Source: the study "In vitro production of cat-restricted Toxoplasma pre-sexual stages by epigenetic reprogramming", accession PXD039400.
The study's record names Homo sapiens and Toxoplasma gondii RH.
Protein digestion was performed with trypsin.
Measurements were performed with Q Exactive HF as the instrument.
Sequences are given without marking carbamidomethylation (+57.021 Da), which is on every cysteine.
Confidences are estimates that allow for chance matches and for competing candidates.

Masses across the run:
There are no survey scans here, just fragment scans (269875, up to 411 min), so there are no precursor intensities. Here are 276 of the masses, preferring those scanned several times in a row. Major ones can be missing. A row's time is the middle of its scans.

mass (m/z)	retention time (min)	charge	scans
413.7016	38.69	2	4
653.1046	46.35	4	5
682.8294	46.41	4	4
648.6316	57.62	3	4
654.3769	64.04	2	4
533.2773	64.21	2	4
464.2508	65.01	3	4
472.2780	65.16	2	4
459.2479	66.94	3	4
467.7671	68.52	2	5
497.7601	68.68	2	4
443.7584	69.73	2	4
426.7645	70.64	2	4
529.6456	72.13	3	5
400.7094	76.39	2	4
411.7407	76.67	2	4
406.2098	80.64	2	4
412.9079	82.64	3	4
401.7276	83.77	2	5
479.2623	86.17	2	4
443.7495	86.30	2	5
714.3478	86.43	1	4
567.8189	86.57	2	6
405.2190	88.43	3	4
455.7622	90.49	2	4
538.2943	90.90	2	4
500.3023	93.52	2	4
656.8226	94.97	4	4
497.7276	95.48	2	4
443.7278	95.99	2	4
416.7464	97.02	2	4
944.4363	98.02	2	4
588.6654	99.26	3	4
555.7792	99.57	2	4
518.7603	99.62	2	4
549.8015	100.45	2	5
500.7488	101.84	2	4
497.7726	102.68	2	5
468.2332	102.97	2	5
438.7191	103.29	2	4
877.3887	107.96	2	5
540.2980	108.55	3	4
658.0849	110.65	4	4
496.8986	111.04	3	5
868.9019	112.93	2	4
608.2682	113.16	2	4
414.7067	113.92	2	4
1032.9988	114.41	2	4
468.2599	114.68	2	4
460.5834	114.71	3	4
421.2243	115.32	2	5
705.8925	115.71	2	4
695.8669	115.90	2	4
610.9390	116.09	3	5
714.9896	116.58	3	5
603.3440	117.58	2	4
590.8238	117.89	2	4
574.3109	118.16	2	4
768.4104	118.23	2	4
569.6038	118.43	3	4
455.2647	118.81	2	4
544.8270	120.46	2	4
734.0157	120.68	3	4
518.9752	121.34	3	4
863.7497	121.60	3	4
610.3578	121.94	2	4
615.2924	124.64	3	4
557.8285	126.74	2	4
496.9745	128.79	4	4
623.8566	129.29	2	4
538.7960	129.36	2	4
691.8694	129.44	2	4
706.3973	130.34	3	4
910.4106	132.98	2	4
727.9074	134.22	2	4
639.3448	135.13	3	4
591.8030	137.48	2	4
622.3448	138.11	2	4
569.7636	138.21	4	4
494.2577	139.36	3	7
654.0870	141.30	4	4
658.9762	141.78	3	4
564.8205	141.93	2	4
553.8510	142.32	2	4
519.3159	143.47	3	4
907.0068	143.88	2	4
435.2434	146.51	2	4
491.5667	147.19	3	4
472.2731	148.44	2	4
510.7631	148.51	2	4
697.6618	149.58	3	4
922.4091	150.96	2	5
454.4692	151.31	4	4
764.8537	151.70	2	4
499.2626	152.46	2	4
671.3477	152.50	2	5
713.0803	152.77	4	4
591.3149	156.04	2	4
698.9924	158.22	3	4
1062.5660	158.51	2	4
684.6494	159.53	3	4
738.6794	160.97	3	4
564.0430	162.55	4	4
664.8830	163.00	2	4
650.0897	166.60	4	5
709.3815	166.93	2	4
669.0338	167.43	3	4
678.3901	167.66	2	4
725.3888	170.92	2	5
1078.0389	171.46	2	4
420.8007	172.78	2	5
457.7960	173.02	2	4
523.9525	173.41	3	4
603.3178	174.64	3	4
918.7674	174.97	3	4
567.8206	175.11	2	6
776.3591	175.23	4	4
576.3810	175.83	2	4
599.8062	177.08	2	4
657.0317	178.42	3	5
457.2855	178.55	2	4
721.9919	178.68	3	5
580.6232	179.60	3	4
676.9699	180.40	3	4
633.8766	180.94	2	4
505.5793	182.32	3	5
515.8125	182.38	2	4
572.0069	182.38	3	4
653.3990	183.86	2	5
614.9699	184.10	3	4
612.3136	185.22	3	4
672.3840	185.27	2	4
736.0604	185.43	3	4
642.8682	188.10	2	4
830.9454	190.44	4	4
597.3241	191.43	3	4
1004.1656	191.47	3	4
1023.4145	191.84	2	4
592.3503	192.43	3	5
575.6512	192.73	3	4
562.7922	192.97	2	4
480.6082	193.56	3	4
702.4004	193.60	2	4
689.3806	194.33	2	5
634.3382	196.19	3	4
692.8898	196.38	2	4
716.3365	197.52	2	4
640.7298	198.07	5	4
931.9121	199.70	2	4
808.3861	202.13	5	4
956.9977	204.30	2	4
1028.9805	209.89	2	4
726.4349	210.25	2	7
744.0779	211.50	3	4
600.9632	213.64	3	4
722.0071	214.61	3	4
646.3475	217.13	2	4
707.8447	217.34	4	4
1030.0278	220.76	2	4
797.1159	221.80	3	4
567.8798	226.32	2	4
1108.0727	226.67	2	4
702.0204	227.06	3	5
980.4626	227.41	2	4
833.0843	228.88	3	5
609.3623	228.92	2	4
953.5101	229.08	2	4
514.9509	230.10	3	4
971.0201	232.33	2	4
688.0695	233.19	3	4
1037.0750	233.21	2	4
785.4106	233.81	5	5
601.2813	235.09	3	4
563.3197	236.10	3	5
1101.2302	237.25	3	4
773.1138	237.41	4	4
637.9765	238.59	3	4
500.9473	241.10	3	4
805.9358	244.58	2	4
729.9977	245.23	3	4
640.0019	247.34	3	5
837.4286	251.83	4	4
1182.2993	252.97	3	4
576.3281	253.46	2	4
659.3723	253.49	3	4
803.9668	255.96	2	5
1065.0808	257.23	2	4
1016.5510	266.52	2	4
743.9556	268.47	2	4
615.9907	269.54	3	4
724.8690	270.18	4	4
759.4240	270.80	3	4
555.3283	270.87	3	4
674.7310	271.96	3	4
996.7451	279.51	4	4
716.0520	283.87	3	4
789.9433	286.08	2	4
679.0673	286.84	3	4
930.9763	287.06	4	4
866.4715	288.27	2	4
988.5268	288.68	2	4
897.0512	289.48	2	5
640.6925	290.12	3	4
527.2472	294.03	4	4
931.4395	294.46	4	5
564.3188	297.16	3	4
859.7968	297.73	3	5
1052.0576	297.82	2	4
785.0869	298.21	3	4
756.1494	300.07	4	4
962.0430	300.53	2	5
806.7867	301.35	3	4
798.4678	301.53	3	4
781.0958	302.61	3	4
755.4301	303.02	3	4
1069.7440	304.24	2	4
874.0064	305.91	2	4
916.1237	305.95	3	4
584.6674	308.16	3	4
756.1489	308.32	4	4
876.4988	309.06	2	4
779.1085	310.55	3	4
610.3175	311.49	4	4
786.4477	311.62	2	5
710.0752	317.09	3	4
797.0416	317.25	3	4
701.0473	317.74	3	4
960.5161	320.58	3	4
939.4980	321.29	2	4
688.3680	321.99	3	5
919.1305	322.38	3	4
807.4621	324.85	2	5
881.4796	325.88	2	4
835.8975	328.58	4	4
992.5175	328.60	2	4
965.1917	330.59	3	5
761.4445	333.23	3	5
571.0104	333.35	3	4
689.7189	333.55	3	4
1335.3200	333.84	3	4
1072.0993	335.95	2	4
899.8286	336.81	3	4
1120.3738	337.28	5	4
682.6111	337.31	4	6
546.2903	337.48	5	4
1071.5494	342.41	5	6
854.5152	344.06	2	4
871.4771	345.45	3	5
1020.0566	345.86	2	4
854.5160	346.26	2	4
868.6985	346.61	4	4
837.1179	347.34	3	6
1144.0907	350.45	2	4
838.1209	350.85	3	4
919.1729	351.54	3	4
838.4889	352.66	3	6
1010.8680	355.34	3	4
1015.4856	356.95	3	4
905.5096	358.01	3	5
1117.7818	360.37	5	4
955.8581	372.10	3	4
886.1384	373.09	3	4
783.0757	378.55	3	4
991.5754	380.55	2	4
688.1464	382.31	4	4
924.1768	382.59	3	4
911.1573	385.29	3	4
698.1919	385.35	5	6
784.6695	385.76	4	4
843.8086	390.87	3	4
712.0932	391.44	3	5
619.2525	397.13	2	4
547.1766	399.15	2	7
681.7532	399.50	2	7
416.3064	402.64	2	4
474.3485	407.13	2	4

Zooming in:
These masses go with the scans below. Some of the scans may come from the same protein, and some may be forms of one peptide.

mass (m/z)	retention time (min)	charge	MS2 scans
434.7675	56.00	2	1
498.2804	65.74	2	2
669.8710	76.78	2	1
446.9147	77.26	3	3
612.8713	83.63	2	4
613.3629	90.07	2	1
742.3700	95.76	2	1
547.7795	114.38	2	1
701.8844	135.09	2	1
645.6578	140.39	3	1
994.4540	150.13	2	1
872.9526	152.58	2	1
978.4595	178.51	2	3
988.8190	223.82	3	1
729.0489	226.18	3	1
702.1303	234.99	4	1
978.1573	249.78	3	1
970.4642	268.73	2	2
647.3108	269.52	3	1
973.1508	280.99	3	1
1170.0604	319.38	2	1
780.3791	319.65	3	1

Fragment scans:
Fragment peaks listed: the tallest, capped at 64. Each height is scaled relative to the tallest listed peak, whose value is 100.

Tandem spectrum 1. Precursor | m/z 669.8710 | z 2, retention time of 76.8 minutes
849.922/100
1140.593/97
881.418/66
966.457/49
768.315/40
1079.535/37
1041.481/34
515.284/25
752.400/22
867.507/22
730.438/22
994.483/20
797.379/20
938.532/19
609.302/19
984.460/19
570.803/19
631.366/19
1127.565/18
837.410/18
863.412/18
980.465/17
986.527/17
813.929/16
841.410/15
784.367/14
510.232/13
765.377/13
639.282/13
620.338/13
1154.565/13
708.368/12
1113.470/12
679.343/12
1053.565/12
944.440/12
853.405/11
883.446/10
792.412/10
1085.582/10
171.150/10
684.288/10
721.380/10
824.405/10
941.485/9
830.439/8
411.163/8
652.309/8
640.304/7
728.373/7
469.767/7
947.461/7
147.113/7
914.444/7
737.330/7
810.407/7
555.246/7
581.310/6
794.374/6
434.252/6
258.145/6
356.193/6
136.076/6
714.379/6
Rank 1: VVSDAHVEELLK
Reliability: near certain, 99%
Other possibilities: nothing close
Protein: Anonymous antigen-1 (TGVEG_312630, A0A125YHE8, Toxoplasma gondii)
Labelled peaks: y1 at 147.113 | a2 at 171.150 | internal SDAH at 411.163 | y7++ at 434.252 | y8++ at 469.767 | y10++ at 570.803 | a6 at 581.310 | b6 at 609.302 | y11++ at 620.338 | y5 at 631.366 | b7 at 708.368 | y6 at 730.438 | b8 at 837.410 | y7 at 867.507 | y8 at 938.532 | b9 at 966.457 | y9 at 1053.565 | b10 at 1079.535 | y10 at 1140.593

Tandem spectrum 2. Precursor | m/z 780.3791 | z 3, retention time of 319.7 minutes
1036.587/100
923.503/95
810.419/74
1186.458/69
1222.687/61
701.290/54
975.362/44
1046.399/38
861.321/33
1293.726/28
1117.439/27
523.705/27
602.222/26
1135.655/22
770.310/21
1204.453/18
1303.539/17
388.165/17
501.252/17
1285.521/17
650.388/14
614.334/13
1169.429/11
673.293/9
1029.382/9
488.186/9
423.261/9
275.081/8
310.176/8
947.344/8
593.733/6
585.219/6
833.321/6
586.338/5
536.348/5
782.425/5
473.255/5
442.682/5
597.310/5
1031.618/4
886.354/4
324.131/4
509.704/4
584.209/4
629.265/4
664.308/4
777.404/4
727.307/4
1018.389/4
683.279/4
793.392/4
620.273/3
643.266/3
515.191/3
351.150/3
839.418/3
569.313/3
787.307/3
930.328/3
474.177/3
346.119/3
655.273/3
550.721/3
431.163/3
Rank 1: GHEYDVCNAASVLLCNLLYK
Reliability: near certain, 99%
Other possibilities: nothing close
Protein: Anonymous antigen-1 (TGVEG_312630, A0A125YHE8, Toxoplasma gondii)
Labelled peaks: internal CN at 275.081 | y2 at 310.176 | b3 at 324.131 | internal CNA at 346.119 | b6++ at 351.150 | internal LCN at 388.165 | y3 at 423.261 | b7++ at 431.163 | b8++ at 488.186 | internal LLCN at 501.252 | b9-NH3++ at 515.191 | b9++ at 523.705 | y4 at 536.348 | b5-H2O at 584.209 | b11-H2O++ at 593.733 | b5 at 602.222 | b12-H2O++ at 643.266 | y5 at 650.388 | a6 at 673.293 | b6-H2O at 683.279 | b6 at 701.290 | y6-NH3 at 793.392 | y6 at 810.419 | a7 at 833.321 | b7 at 861.321 | y7 at 923.503 | b8 at 975.362 | b9-NH3 at 1029.382 | y8 at 1036.587 | b9 at 1046.399 | b10 at 1117.439 | y9 at 1135.655 | b11-H2O at 1186.458 | y10 at 1222.687 | b12-H2O at 1285.521 | y11 at 1293.726 | b12 at 1303.539

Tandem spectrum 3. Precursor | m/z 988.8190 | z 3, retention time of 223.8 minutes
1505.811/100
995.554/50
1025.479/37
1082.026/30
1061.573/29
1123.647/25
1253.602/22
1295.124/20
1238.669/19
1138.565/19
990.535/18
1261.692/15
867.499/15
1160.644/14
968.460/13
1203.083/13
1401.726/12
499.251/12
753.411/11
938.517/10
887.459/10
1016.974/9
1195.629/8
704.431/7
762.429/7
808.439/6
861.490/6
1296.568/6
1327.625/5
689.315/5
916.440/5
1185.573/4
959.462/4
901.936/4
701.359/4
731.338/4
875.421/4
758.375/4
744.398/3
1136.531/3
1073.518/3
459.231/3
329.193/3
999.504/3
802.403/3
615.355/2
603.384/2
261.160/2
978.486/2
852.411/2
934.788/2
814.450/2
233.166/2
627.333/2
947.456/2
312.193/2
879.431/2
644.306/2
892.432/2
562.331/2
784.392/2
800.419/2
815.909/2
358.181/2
Rank 1: TPIM[Oxidation]TELINSW[Dioxidation]NDYDKGAYTTTLLR
Reliability: very likely, 85%
Other possibilities: nothing close
Protein: Anonymous antigen-1 (TGVEG_312630, A0A125YHE8, Toxoplasma gondii)
Labelled peaks: b3 at 312.193 | internal PIM[Oxidation] at 358.181 | b4 at 459.231 | y10++ at 562.331 | y5 at 603.384 | b6 at 689.315 | y12++ at 701.359 | y6 at 704.431 | b7-H2O at 784.392 | b7 at 802.403 | y14++ at 815.909 | y7 at 867.499 | y15-NH3++ at 916.440 | y8 at 938.517 | y16-H2O++ at 959.462 | y16++ at 968.460 | y9 at 995.554 | y17-NH3++ at 1016.974 | y17++ at 1025.479 | y18-NH3++ at 1073.518 | y18++ at 1082.026 | y10 at 1123.647 | y19++ at 1138.565 | y20++ at 1203.083 | y11 at 1238.669 | y21++ at 1253.602 | y12 at 1401.726

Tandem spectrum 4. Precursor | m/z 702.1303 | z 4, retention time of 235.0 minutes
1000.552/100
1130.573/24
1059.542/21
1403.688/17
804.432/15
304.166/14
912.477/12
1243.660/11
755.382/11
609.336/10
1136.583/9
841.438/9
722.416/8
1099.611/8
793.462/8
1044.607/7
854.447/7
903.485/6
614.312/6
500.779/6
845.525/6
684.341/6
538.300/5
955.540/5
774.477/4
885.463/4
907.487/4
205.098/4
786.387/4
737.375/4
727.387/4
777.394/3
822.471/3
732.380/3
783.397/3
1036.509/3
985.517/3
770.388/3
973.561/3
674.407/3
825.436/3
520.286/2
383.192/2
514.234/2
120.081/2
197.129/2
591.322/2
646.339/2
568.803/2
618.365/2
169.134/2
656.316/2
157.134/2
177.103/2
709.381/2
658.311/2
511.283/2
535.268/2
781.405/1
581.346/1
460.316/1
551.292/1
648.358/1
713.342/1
Rank 1: ALPKPNTAPVVTNVCLAFANICIGHK
Reliability: very likely, 90%
Other possibilities: nothing close
Protein: Anonymous antigen-1 (TGVEG_312630, A0A125YHE8, Toxoplasma gondii)
Labelled peaks: imm(F) at 120.081 | a2 at 157.134 | b4-NH3++ at 197.129 | internal PKPNT at 538.300 | internal PKPNTA at 609.336 | y5 at 614.312 | b7 at 722.416 | y6 at 727.387 | b8 at 793.462 | y7 at 841.438 | y8 at 912.477 | y9 at 1059.542 | y10 at 1130.573 | y11 at 1243.660 | y12 at 1403.688
Another precursor seems to contribute: GFVVPVADMVAAVK, 2+, precursor 701.89. Ions: b2 at 205.098 | b3 at 304.166 | y6 at 618.365 | y8 at 804.432 | y10 at 1000.552 | y11 at 1099.611

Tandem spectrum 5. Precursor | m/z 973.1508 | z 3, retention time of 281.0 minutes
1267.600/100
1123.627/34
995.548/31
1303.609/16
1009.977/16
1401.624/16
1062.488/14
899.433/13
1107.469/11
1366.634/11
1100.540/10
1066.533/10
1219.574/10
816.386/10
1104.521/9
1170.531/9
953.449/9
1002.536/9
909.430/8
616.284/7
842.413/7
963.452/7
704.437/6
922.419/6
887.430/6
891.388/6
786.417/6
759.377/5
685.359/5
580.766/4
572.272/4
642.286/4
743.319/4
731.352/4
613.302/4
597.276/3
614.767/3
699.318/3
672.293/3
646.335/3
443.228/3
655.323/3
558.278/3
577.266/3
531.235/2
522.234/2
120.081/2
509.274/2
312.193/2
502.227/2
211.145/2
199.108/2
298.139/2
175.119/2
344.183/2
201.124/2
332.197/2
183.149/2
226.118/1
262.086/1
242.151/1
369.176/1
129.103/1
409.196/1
Compared with scan 3, the neutral mass is about 47.00 Da lighter. Recurring here: that scan's b3, y6, y9 and y10.
Rank 1: TPIMTELINSWN[Deamidated]DYDKGAYTTTLLR
Reliability: toss-up, 60%
Other possibilities: TPIMTELIN[Deamidated]SWNDYDKGAYTTTLLR (long shot, 5%)
Protein: Anonymous antigen-1 (TGVEG_312630, A0A125YHE8, Toxoplasma gondii), if the peptide is right
Labelled peaks, taking the likeliest candidate: y1 at 175.119 | b2 at 199.108 | b3 at 312.193 | internal TEL at 344.183 | b4 at 443.228 | internal PIMTE at 572.272 | b6-H2O at 655.323 | internal PIMTEL at 685.359 | y6 at 704.437 | b7 at 786.417 | y14++ at 816.386 | y15++ at 909.430 | b16-NH3++ at 953.449 | y9 at 995.548 | y17++ at 1009.977 | y18++ at 1066.533 | y10 at 1123.627 | y22++ at 1303.609

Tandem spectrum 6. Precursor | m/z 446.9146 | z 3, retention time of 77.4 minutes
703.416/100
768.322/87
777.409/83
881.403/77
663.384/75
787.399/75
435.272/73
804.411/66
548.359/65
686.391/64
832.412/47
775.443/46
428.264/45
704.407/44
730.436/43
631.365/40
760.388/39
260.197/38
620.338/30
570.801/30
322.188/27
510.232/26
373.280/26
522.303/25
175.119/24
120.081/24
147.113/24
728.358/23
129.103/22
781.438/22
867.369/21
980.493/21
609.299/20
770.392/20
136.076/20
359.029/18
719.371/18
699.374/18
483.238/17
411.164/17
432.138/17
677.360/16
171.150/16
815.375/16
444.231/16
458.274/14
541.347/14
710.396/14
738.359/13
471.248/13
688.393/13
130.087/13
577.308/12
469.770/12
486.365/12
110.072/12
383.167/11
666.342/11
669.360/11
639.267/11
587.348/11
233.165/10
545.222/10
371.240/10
The same neutral mass as scan 1, in a different charge state. The peaks in common include scan 1's b6, y1, y5, y6, y8++, y10++ and y11++.
Rank 1: VVSDAHVEELLK
Reliability: near certain, 99%
Other possibilities: nothing close
Protein: Anonymous antigen-1 (TGVEG_312630, A0A125YHE8, Toxoplasma gondii)
Labelled peaks: imm(H) at 110.072 | y1-H2O at 129.103 | y1-NH3 at 130.087 | y1 at 147.113 | a2 at 171.150 | y2 at 260.197 | y3 at 373.280 | y8++ at 469.770 | y10++ at 570.801 | b6 at 609.299 | y11++ at 620.338 | y5 at 631.365 | y6 at 730.436

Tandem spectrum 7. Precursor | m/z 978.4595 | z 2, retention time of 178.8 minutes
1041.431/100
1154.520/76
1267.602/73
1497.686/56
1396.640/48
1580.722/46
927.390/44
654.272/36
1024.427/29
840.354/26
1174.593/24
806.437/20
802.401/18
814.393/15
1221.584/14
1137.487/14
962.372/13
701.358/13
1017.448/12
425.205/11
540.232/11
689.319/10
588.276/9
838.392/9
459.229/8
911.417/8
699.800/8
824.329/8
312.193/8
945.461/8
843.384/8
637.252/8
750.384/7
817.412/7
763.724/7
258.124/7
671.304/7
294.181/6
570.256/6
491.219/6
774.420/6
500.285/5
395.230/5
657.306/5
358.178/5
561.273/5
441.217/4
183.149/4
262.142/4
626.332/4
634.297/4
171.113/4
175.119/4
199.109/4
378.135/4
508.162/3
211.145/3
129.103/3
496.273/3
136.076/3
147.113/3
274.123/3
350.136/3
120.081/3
Against scan 3, this peptide measures about 1008.53 Da lighter. Shared peaks include scan 3's b3, b4, b6 and b7. Moved by the same mass, divided by the ion's charge: scan 3's y19++ to 634.297 (y10++ here).
Rank 1: TPIM[Oxidation]TELINSWNDYDK
Reliability: near certain, 99%
Other possibilities: nothing close
Protein: Anonymous antigen-1 (TGVEG_312630, A0A125YHE8, Toxoplasma gondii)
Labelled peaks: y1-H2O at 129.103 | imm(Y) at 136.076 | y1 at 147.113 | a2 at 171.113 | internal PI-CO at 183.149 | b2 at 199.109 | internal PI at 211.145 | y2 at 262.142 | b3-H2O at 294.181 | b3 at 312.193 | internal PIM[Oxidation] at 358.178 | internal M[Oxidation]TE at 378.135 | b4-CH4SO at 395.230 | y3 at 425.205 | b4-H2O at 441.217 | b4 at 459.229 | internal IM[Oxidation]TE at 491.219 | y4 at 540.232 | internal PIM[Oxidation]TE at 588.276 | y10++ at 634.297 | y5-NH3 at 637.252 | y5 at 654.272 | b6-H2O at 671.304 | b6 at 689.319 | internal PIM[Oxidation]TEL at 701.358 | b7 at 802.401 | y6 at 840.354 | y7 at 927.390 | y8 at 1041.431 | y9-NH3 at 1137.487 | y9 at 1154.520 | y10 at 1267.602 | y11 at 1396.640 | y12 at 1497.686 | y13-CH4SO at 1580.722

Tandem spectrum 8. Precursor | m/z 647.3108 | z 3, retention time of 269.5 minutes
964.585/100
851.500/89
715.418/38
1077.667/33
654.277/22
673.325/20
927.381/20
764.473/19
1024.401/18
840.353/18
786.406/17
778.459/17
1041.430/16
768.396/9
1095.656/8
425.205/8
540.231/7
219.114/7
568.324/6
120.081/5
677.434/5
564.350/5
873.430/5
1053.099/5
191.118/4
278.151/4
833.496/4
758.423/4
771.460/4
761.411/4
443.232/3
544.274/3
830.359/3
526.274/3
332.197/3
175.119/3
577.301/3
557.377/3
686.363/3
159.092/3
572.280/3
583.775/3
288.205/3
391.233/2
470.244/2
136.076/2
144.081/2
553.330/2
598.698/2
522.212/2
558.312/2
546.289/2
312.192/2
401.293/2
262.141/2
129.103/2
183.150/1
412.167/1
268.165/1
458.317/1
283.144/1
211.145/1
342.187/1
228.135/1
Compared with scan 7, the neutral mass is about 15.99 Da lighter. Shared peaks include that scan's b3, y2, y3, y4, y5, y6, y7 and y8. Shifted by that mass: that scan's b4 to 443.232, b6 to 673.325, b7 to 786.406.
Rank 1: TPIMTELINSWNDYDK
Reliability: near certain, 99%
Other possibilities: nothing close
Protein: Anonymous antigen-1 (TGVEG_312630, A0A125YHE8, Toxoplasma gondii)
Labelled peaks: y1-H2O at 129.103 | imm(Y) at 136.076 | imm(W) at 159.092 | y2 at 262.141 | b3 at 312.192 | internal PIM at 342.187 | y6-NH3++ at 412.167 | y3 at 425.205 | b4 at 443.232 | b5-H2O at 526.274 | y4 at 540.231 | b5 at 544.274 | internal PIMTE at 572.280 | y5 at 654.277 | b6 at 673.325 | b7-H2O at 768.396 | b7 at 786.406 | y6 at 840.353 | y7 at 927.381 | y8-NH3 at 1024.401 | y8 at 1041.430

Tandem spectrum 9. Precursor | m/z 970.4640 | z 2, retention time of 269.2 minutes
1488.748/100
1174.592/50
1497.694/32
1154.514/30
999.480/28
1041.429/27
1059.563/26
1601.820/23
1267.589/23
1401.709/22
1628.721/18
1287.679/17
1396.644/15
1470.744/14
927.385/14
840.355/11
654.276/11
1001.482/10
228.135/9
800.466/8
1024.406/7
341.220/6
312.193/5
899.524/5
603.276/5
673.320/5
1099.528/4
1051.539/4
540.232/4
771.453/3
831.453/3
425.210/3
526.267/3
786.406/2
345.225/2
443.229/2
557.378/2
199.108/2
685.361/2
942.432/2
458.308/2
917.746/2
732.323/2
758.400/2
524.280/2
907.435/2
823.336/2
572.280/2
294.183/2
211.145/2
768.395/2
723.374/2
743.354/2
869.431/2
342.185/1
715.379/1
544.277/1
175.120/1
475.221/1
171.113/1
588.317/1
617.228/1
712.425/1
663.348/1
Same neutral mass as scan 8, at another charge and at about the same time. Recurring here: that scan's b6, b7, y3, y4, y5, y6, y7 and y8.
Rank 1: TPIMTELINSWNDYDK
Reliability: near certain, 99%
Other possibilities: nothing close
Protein: Anonymous antigen-1 (TGVEG_312630, A0A125YHE8, Toxoplasma gondii)
Labelled peaks: a2 at 171.113 | b2 at 199.108 | b3-H2O at 294.183 | b3 at 312.193 | internal LIN at 341.220 | internal PIM at 342.185 | y3 at 425.210 | b4 at 443.229 | internal IMTE at 475.221 | b5-H2O at 526.267 | y4 at 540.232 | b5 at 544.277 | internal PIMTE at 572.280 | y5 at 654.276 | b6 at 673.320 | internal PIMTEL at 685.361 | b7-H2O at 768.395 | b7 at 786.406 | y6-NH3 at 823.336 | y6 at 840.355 | y7 at 927.385 | y8-NH3 at 1024.406 | y8 at 1041.429 | y9 at 1154.514 | y10 at 1267.589 | y11 at 1396.644 | y12 at 1497.694 | y13 at 1628.721

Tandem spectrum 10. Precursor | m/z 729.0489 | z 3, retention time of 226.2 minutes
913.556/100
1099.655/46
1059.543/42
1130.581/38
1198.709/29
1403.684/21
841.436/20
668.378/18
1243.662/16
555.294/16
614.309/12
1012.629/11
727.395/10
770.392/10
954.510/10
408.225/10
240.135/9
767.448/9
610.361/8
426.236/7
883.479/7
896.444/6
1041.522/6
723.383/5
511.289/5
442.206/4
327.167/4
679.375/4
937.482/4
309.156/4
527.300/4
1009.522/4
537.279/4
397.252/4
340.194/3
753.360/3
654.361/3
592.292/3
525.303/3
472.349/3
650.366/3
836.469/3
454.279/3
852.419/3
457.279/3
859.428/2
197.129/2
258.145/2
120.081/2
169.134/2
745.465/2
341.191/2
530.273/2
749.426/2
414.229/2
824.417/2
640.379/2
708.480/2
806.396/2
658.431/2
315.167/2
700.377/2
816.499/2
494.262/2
Relative to scan 4, this peptide measures about 620.37 Da lighter. Recurring here: that scan's y5, y6, y7, y9, y10, y11 and y12.
Rank 1: TAPVVTNVCLAFANICIGHK
Reliability: near certain, 99%
Other possibilities: nothing close
Protein: Anonymous antigen-1 (TGVEG_312630, A0A125YHE8, Toxoplasma gondii)
Labelled peaks: imm(F) at 120.081 | internal VTN at 315.167 | y3 at 341.191 | y4 at 454.279 | internal PVVTN at 511.289 | y9++ at 530.273 | internal PVVTNV at 610.361 | y5 at 614.309 | y6 at 727.395 | y7-NH3 at 824.417 | y7 at 841.436 | y15++ at 859.428 | y9 at 1059.543 | y10 at 1130.581 | y11 at 1243.662 | y12 at 1403.684

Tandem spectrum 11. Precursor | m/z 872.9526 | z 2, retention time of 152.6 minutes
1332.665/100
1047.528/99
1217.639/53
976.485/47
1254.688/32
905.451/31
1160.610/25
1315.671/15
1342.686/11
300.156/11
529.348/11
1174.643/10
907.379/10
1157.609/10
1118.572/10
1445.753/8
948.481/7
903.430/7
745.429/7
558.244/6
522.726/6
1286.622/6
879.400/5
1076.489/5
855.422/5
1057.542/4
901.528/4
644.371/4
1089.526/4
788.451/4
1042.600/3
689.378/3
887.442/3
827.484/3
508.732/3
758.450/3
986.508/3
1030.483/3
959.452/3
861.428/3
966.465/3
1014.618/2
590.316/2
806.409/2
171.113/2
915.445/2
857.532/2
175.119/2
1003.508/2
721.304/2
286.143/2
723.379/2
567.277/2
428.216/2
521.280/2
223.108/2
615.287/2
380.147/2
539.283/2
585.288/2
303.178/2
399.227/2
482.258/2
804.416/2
Rank 1: IGELN[Deamidated]GIAACTDLLQR
Reliability: near certain, 99%
Other possibilities: nothing close
Protein: Anonymous antigen-1 (TGVEG_312630, A0A125YHE8, Toxoplasma gondii)
Labelled peaks: b2 at 171.113 | y1 at 175.119 | internal LN[Deamidated]G at 286.143 | b3 at 300.156 | y2 at 303.178 | internal LN[Deamidated]GI at 399.227 | y4 at 529.348 | b6-H2O at 567.277 | b6 at 585.288 | y5 at 644.371 | y13++ at 723.379 | y6 at 745.429 | y7-H2O at 887.442 | y7 at 905.451 | y8-NH3 at 959.452 | y8 at 976.485 | y9 at 1047.528 | y10 at 1160.610 | y11 at 1217.639 | y12 at 1332.665 | y13 at 1445.753

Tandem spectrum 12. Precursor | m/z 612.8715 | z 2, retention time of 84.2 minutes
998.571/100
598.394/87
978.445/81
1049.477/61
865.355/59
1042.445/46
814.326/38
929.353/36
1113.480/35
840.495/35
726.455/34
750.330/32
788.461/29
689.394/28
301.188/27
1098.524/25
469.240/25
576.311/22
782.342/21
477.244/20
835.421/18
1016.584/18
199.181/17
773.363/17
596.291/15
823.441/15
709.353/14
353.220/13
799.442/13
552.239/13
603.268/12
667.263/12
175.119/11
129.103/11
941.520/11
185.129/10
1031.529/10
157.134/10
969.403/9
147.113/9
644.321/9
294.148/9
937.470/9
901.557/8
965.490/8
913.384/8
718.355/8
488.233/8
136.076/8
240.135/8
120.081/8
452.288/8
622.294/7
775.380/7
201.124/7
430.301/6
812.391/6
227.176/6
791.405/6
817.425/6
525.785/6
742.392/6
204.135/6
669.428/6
Rank 1: LLGTNGAPAALVK
Reliability: near certain, 99%
Other possibilities: nothing close
Protein: Anonymous antigen-1 (TGVEG_312630, A0A125YHE8, Toxoplasma gondii)
Labelled peaks: y1-H2O at 129.103 | y1 at 147.113 | a2 at 199.181 | b2 at 227.176 | internal APA at 240.135 | internal PAAL at 353.220 | y4 at 430.301 | internal PAALV at 452.288 | y6 at 598.394 | y7 at 669.428 | y8 at 726.455 | y9 at 840.495 | y11 at 998.571
Another precursor seems to contribute: LDKSQIHDIVLVGGSTR, 3+, precursor 613.34. Ions: y1 at 175.119 | y5 at 477.244 | y6 at 576.311 | y7 at 689.394 | y8 at 788.461 | b8 at 937.470

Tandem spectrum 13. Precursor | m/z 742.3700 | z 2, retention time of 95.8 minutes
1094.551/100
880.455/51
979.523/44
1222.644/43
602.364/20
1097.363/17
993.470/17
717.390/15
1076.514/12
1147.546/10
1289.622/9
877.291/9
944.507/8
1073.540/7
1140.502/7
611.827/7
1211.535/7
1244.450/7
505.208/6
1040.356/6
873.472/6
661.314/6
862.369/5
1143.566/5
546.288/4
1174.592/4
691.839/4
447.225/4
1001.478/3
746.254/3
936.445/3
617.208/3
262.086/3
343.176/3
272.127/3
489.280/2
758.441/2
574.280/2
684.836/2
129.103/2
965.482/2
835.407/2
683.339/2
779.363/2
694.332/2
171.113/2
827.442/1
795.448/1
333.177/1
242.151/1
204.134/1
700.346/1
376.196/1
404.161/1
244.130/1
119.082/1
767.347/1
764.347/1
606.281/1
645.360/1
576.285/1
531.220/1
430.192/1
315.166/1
Rank 1: TCKDVYDLLNSR
Reliability: near certain, 99%
Other possibilities: nothing close
Protein: Anonymous antigen-1 (TGVEG_312630, A0A125YHE8, Toxoplasma gondii)
Labelled peaks: internal KD at 244.130 | b2 at 262.086 | internal LNS at 315.166 | y3 at 376.196 | internal CKD at 404.161 | y4 at 489.280 | b4 at 505.208 | y5 at 602.364 | y10++ at 611.827 | y11++ at 691.839 | y6 at 717.390 | b6 at 767.347 | y7 at 880.455 | y8 at 979.523 | y9 at 1094.551 | y10 at 1222.644

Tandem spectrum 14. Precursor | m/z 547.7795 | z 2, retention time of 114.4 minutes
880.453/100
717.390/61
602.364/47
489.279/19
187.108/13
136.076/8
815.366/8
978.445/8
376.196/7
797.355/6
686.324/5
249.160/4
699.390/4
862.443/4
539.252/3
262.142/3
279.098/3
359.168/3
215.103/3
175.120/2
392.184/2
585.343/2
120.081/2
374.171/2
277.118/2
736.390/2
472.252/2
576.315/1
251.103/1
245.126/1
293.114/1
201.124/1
Relative to scan 13, this peptide measures about 389.18 Da lighter. Recurring here: scan 13's y3, y4, y5, y6 and y7.
Rank 1: DVYDLLNSR
Reliability: near certain, 99%
Other possibilities: nothing close
Protein: Anonymous antigen-1 (TGVEG_312630, A0A125YHE8, Toxoplasma gondii)
Labelled peaks: imm(Y) at 136.076 | y1 at 175.120 | a2 at 187.108 | b2 at 215.103 | y2-NH3 at 245.126 | internal YD-CO at 251.103 | internal YD at 279.098 | y3-NH3 at 359.168 | y3 at 376.196 | internal YDL at 392.184 | y4-NH3 at 472.252 | y4 at 489.279 | y5 at 602.364 | y6 at 717.390 | y7-H2O at 862.443 | y7 at 880.453

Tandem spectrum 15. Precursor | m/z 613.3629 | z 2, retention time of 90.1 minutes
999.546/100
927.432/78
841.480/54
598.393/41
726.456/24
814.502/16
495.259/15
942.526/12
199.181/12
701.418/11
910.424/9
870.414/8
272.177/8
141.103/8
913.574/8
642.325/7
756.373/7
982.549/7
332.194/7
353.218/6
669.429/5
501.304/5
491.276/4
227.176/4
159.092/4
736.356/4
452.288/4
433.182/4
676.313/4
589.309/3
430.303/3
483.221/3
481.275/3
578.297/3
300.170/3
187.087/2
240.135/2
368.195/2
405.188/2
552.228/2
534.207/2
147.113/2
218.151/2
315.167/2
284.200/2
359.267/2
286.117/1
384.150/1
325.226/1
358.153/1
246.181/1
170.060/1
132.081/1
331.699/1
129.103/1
Relative to scan 12, the neutral mass is about 0.98 Da heavier. Recurring here: that scan's b2, y1, y4, y6, y7 and y8. Shifted by that mass: that scan's y9 to 841.480, y11 to 999.546.
Rank 1: LLGTN[Deamidated]GAPAALVK
Reliability: near certain, 99%
Other possibilities: nothing close
Protein: Anonymous antigen-1 (TGVEG_312630, A0A125YHE8, Toxoplasma gondii)
Labelled peaks: y1-H2O at 129.103 | y1 at 147.113 | a2 at 199.181 | b2 at 227.176 | internal APA at 240.135 | y2 at 246.181 | b3 at 284.200 | internal PAAL at 353.218 | y3 at 359.267 | y4 at 430.303 | internal PAALV at 452.288 | y11-H2O++ at 491.276 | y6 at 598.393 | y7 at 669.429 | y8 at 726.456 | y9 at 841.480 | y10 at 942.526 | y11 at 999.546

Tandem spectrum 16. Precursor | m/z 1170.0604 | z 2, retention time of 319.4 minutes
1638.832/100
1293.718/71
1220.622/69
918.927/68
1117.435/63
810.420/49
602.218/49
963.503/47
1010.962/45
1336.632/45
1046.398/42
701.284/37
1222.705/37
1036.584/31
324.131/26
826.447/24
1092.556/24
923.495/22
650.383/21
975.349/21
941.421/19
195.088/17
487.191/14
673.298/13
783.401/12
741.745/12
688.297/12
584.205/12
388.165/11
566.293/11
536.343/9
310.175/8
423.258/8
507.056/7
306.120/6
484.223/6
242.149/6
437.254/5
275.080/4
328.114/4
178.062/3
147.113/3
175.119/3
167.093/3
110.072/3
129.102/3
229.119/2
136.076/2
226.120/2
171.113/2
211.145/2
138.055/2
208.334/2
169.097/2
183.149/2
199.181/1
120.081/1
Same neutral mass as scan 2, at another charge and at about the same time. Shared peaks include that scan's y3, y4, y5, y6, y7, y8, y10 and y11.
Rank 1: GHEYDVCNAASVLLCNLLYK
Reliability: near certain, 99%
Other possibilities: nothing close
Protein: Anonymous antigen-1 (TGVEG_312630, A0A125YHE8, Toxoplasma gondii)
Labelled peaks: imm(H) at 110.072 | y1-H2O at 129.102 | imm(Y) at 136.076 | y1 at 147.113 | a2 at 167.093 | b2 at 195.088 | internal CN at 275.080 | b3-H2O at 306.120 | y2 at 310.175 | b3 at 324.131 | internal LCN at 388.165 | y3 at 423.258 | b4 at 487.191 | y4 at 536.343 | b5-H2O at 584.205 | b5 at 602.218 | y5 at 650.383 | b6 at 701.284 | y6 at 810.420 | y7 at 923.495 | b8 at 975.349 | y8 at 1036.584 | b9 at 1046.398 | b10 at 1117.435 | y10 at 1222.705 | y11 at 1293.718 | y14 at 1638.832

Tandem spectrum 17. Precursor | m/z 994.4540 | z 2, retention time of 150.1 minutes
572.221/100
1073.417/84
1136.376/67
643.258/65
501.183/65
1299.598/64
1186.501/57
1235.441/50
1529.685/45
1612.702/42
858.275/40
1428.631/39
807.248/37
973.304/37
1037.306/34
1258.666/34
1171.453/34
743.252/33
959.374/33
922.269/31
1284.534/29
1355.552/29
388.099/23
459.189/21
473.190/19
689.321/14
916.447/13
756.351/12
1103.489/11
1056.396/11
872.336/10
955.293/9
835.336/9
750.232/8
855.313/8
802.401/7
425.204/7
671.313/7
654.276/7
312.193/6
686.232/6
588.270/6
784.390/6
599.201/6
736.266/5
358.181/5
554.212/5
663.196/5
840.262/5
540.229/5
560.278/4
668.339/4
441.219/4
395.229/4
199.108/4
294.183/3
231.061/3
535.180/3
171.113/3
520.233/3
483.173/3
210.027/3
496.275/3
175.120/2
Against scan 7, this peptide measures about 31.99 Da heavier. Shared peaks include scan 7's b2, b3, b6, b7, y3, y4 and y5. Shifted by that mass: that scan's y6 to 872.336, y7 to 959.374, y8 to 1073.417, y9 to 1186.501, y10 to 1299.598.
Rank 1: TPIM[Oxidation]TELINSW[Dioxidation]NDYDK
Reliability: very likely, 90%
Other possibilities: nothing close
Protein: Anonymous antigen-1 (TGVEG_312630, A0A125YHE8, Toxoplasma gondii)
Labelled peaks: a2 at 171.113 | b2 at 199.108 | b3-H2O at 294.183 | b3 at 312.193 | internal PIM[Oxidation] at 358.181 | b4-CH4SO at 395.229 | y3 at 425.204 | b4-H2O at 441.219 | b5-CH4SO at 496.275 | internal SW[Dioxidation]ND at 535.180 | y4 at 540.229 | b5 at 560.278 | internal PIM[Oxidation]TE at 588.270 | y5 at 654.276 | b6-H2O at 671.313 | b6 at 689.321 | b7-H2O at 784.390 | b7 at 802.401 | y6-NH3 at 855.313 | y6 at 872.336 | y7 at 959.374 | y8-NH3 at 1056.396 | y8 at 1073.417 | y9 at 1186.501 | y10 at 1299.598 | y11 at 1428.631 | y12 at 1529.685

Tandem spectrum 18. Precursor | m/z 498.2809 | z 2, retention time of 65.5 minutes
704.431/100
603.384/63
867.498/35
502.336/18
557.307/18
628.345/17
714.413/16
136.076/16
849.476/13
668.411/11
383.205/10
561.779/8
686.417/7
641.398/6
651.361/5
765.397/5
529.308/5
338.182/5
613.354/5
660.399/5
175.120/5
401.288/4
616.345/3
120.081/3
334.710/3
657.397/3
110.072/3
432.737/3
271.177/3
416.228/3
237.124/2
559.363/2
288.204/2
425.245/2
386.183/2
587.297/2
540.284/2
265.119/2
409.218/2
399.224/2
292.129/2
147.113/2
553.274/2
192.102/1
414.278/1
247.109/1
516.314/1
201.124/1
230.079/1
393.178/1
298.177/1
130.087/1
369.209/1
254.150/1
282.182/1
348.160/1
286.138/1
Relative to scan 3, the neutral mass is about 1968.89 Da lighter. The peaks in common include scan 3's y5, y6 and y7.
Rank 1: GAYTTTLLR
Reliability: near certain, 99%
Other possibilities: nothing close
Protein: Anonymous antigen-1 (TGVEG_312630, A0A125YHE8, Toxoplasma gondii)
Labelled peaks: imm(Y) at 136.076 | y1 at 175.120 | internal YT-CO at 237.124 | internal YT-H2O at 247.109 | internal YT at 265.119 | y2-NH3 at 271.177 | y2 at 288.204 | b3 at 292.129 | b4 at 393.178 | y3 at 401.288 | y7-H2O++ at 425.245 | y4 at 502.336 | y5 at 603.384 | y6-H2O at 686.417 | y6 at 704.431 | y7 at 867.498

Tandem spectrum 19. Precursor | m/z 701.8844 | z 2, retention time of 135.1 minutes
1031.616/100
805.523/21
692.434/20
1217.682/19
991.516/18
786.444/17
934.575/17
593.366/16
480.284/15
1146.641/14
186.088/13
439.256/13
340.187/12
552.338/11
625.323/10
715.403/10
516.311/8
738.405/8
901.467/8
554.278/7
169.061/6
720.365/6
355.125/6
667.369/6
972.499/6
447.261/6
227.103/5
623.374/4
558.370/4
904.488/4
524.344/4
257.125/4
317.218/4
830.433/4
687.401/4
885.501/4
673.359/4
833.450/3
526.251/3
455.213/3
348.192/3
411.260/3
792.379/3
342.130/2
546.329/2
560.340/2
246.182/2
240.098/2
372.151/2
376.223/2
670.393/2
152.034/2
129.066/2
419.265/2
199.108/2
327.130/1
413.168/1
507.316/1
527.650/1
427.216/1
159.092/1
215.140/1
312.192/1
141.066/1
Rank 1: GQADPEIVLYAVK
Reliability: near certain, 99%
Other possibilities: nothing close
Protein: Anonymous antigen-1 (TGVEG_312630, A0A125YHE8, Toxoplasma gondii)
Labelled peaks: b2-NH3 at 169.061 | b2 at 186.088 | internal PE-CO at 199.108 | internal PE at 227.103 | b3-NH3 at 240.098 | y2 at 246.182 | b3 at 257.125 | y3 at 317.218 | internal PEI at 340.187 | internal DPE at 342.130 | internal LYA at 348.192 | b4-NH3 at 355.125 | b4 at 372.151 | internal VLY at 376.223 | internal ADPE at 413.168 | internal PEIV at 439.256 | internal VLYA at 447.261 | internal DPEI at 455.213 | y4 at 480.284 | y9++ at 516.311 | internal PEIVL at 552.338 | y5 at 593.366 | y6 at 692.434 | internal PEIVLY at 715.403 | y7 at 805.523 | y9 at 1031.616 | y10 at 1146.641 | y11 at 1217.682

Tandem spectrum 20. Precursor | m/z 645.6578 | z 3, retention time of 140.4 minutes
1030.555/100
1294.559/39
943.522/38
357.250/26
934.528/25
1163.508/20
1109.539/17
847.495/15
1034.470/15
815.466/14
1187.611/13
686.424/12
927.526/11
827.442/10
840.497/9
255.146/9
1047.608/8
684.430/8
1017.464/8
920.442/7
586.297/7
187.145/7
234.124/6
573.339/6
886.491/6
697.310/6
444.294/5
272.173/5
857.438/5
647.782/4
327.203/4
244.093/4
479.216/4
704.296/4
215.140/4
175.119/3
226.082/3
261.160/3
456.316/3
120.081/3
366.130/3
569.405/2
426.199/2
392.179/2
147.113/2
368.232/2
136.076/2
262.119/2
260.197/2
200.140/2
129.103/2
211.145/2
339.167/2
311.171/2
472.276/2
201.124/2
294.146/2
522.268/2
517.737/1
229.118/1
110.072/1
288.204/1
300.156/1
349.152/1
Rank 1: TLVNLVMENEENNMRK isolated at M+1
Reliability: very likely, 90%
Other possibilities: nothing close
Protein: Anonymous antigen-1 (TGVEG_312630, A0A125YHE8, Toxoplasma gondii)
Labelled peaks: y1-H2O at 129.103 | y1 at 147.113 | a2 at 187.145 | b2 at 215.140 | y8++ at 517.737 | y10++ at 647.782 | y11++ at 697.310 | y7 at 920.442 | y8 at 1034.470 | y9 at 1163.508 | y10 at 1294.559

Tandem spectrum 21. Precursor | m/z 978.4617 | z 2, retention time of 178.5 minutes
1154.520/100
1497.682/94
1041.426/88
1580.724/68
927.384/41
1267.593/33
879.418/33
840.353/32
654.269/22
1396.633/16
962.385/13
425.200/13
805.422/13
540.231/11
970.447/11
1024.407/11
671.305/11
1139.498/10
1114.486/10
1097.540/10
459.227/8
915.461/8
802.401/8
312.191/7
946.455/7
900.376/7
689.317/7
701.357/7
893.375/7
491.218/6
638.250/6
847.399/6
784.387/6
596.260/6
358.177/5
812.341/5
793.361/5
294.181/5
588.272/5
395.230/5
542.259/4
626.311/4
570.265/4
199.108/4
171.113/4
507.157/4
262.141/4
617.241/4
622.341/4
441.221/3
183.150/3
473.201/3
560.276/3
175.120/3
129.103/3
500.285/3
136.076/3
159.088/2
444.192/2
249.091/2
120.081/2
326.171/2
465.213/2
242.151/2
The same precursor as scan 7 and at about the same time. Shared peaks include that scan's y5, y6, y7, y8, y9, y10, y11 and y12.
Rank 1: TPIM[Oxidation]TELINSWNDYDK
Reliability: near certain, 99%
Other possibilities: nothing close
Protein: Anonymous antigen-1 (TGVEG_312630, A0A125YHE8, Toxoplasma gondii)
Labelled peaks: y1-H2O at 129.103 | imm(Y) at 136.076 | a2 at 171.113 | b2 at 199.108 | internal M[Oxidation]T at 249.091 | y2 at 262.141 | b3-H2O at 294.181 | b3 at 312.191 | internal PIM[Oxidation] at 358.177 | b4-CH4SO at 395.230 | y3 at 425.200 | b4-H2O at 441.221 | b4 at 459.227 | internal IM[Oxidation]TE at 491.218 | y4 at 540.231 | b5-H2O at 542.259 | b5 at 560.276 | internal PIM[Oxidation]TE at 588.272 | y5 at 654.269 | b6-H2O at 671.305 | b6 at 689.317 | internal PIM[Oxidation]TEL at 701.357 | b7-H2O at 784.387 | b7 at 802.401 | y6 at 840.353 | y14++ at 879.418 | y7 at 927.384 | precursor-CH4SO++ at 946.455 | y8-NH3 at 1024.407 | y8 at 1041.426 | y9 at 1154.520 | y10 at 1267.593 | y11 at 1396.633 | y12 at 1497.682 | y13-CH4SO at 1580.724

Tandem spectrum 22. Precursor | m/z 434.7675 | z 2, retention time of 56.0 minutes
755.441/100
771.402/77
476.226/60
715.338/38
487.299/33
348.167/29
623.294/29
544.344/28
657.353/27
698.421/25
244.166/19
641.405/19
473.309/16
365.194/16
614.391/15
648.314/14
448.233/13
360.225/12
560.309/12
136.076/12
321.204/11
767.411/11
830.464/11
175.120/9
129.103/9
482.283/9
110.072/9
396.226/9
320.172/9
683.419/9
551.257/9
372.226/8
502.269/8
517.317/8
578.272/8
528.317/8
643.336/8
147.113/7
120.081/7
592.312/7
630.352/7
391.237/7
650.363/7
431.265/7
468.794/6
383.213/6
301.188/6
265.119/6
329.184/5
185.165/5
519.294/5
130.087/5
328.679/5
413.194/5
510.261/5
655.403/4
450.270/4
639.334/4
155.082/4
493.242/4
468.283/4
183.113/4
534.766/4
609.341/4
Rank 1: LGGPALNVK
Reliability: near certain, 99%
Other possibilities: nothing close
Protein: Anonymous antigen-1 (TGVEG_312630, A0A125YHE8, Toxoplasma gondii)
Labelled peaks: y1-H2O at 129.103 | y1-NH3 at 130.087 | y1 at 147.113 | y6++ at 321.204 | y3 at 360.225 | b5 at 396.226 | y4 at 473.309 | y5 at 544.344 | y6 at 641.405 | y7 at 698.421 | y8 at 755.441

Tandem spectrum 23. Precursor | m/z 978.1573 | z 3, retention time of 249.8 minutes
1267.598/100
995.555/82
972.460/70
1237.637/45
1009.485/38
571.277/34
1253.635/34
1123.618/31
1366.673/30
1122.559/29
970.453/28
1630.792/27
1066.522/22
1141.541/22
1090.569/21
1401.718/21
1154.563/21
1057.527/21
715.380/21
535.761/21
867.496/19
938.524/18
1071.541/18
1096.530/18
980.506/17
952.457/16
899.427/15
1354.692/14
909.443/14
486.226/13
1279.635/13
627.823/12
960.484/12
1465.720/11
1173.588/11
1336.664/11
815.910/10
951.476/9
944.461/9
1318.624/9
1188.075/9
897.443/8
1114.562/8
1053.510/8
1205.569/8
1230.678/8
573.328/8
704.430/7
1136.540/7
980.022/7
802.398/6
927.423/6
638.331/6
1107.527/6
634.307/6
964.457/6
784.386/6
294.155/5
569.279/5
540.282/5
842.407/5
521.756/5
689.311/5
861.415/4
Compared with scan 3, the neutral mass is about 31.99 Da lighter. Recurring here: scan 3's b6, b7, y6, y7, y8, y9, y12 and y14++. Moved by the same mass, divided by the ion's charge: that scan's y16++ to 952.457, y17++ to 1009.485, y19++ to 1122.559.
Rank 1: TPIM[Oxidation]TELINSWNDYDKGAYTTTLLR
Reliability: very likely, 90%
Other possibilities: nothing close
Protein: Anonymous antigen-1 (TGVEG_312630, A0A125YHE8, Toxoplasma gondii)
Labelled peaks: b6 at 689.311 | y6 at 704.430 | b7-H2O at 784.386 | b7 at 802.398 | y14++ at 815.910 | y7 at 867.496 | y8 at 938.524 | y24+++ at 944.461 | y16++ at 952.457 | precursor-NH3+++ at 972.460 | y9 at 995.555 | y17++ at 1009.485 | y18-NH3++ at 1057.527 | y19++ at 1122.559 | y21++ at 1237.637 | y12 at 1401.718 | y14 at 1630.792

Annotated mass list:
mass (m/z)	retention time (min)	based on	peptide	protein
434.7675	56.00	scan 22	LGGPALNVK	Anonymous antigen-1 (A0A125YHE8)
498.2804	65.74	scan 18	GAYTTTLLR	Anonymous antigen-1 (A0A125YHE8)
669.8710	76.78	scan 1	VVSDAHVEELLK	Anonymous antigen-1 (A0A125YHE8)
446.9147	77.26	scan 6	VVSDAHVEELLK	Anonymous antigen-1 (A0A125YHE8)
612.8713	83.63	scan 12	LLGTNGAPAALVK	Anonymous antigen-1 (A0A125YHE8)
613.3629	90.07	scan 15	LLGTN[Deamidated]GAPAALVK	Anonymous antigen-1 (A0A125YHE8)
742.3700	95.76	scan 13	TCKDVYDLLNSR	Anonymous antigen-1 (A0A125YHE8)
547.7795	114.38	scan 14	DVYDLLNSR	Anonymous antigen-1 (A0A125YHE8)
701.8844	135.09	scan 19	GQADPEIVLYAVK	Anonymous antigen-1 (A0A125YHE8)
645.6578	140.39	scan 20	TLVNLVMENEENNMRK isolated at M+1	Anonymous antigen-1 (A0A125YHE8)
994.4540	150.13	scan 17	TPIM[Oxidation]TELINSW[Dioxidation]NDYDK	Anonymous antigen-1 (A0A125YHE8)
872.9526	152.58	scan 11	IGELN[Deamidated]GIAACTDLLQR	Anonymous antigen-1 (A0A125YHE8)
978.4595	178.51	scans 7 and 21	TPIM[Oxidation]TELINSWNDYDK	Anonymous antigen-1 (A0A125YHE8)
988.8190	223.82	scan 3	TPIM[Oxidation]TELINSW[Dioxidation]NDYDKGAYTTTLLR	Anonymous antigen-1 (A0A125YHE8)
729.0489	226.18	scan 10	TAPVVTNVCLAFANICIGHK	Anonymous antigen-1 (A0A125YHE8)
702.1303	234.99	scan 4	ALPKPNTAPVVTNVCLAFANICIGHK	Anonymous antigen-1 (A0A125YHE8)
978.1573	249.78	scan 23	TPIM[Oxidation]TELINSWNDYDKGAYTTTLLR	Anonymous antigen-1 (A0A125YHE8)
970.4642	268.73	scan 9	TPIMTELINSWNDYDK	Anonymous antigen-1 (A0A125YHE8)
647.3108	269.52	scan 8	TPIMTELINSWNDYDK	Anonymous antigen-1 (A0A125YHE8)
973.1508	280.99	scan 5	TPIMTELINSWN[Deamidated]DYDKGAYTTTLLR (uncertain)	Anonymous antigen-1 (A0A125YHE8), if the peptide is right
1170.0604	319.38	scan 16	GHEYDVCNAASVLLCNLLYK	Anonymous antigen-1 (A0A125YHE8)
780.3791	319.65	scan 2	GHEYDVCNAASVLLCNLLYK	Anonymous antigen-1 (A0A125YHE8)

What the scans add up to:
- Scans 1, 2, 3, 4, 6, 7, 8, 9, 10, 11, 12, 13, 14, 15, 16, 17, 18, 19, 20, 21, 22 and 23: 14 peptides of Anonymous antigen-1 (TGVEG_312630, A0A125YHE8, Toxoplasma gondii). These scans cover residues 1670-1681, 1760-1772, 1838-1862, 1871-1882, 1923-1964, 1973-1981, 1987-2006, 2013-2025 and 2093-2108 of its 2639 residues. Scan 5 may belong here too.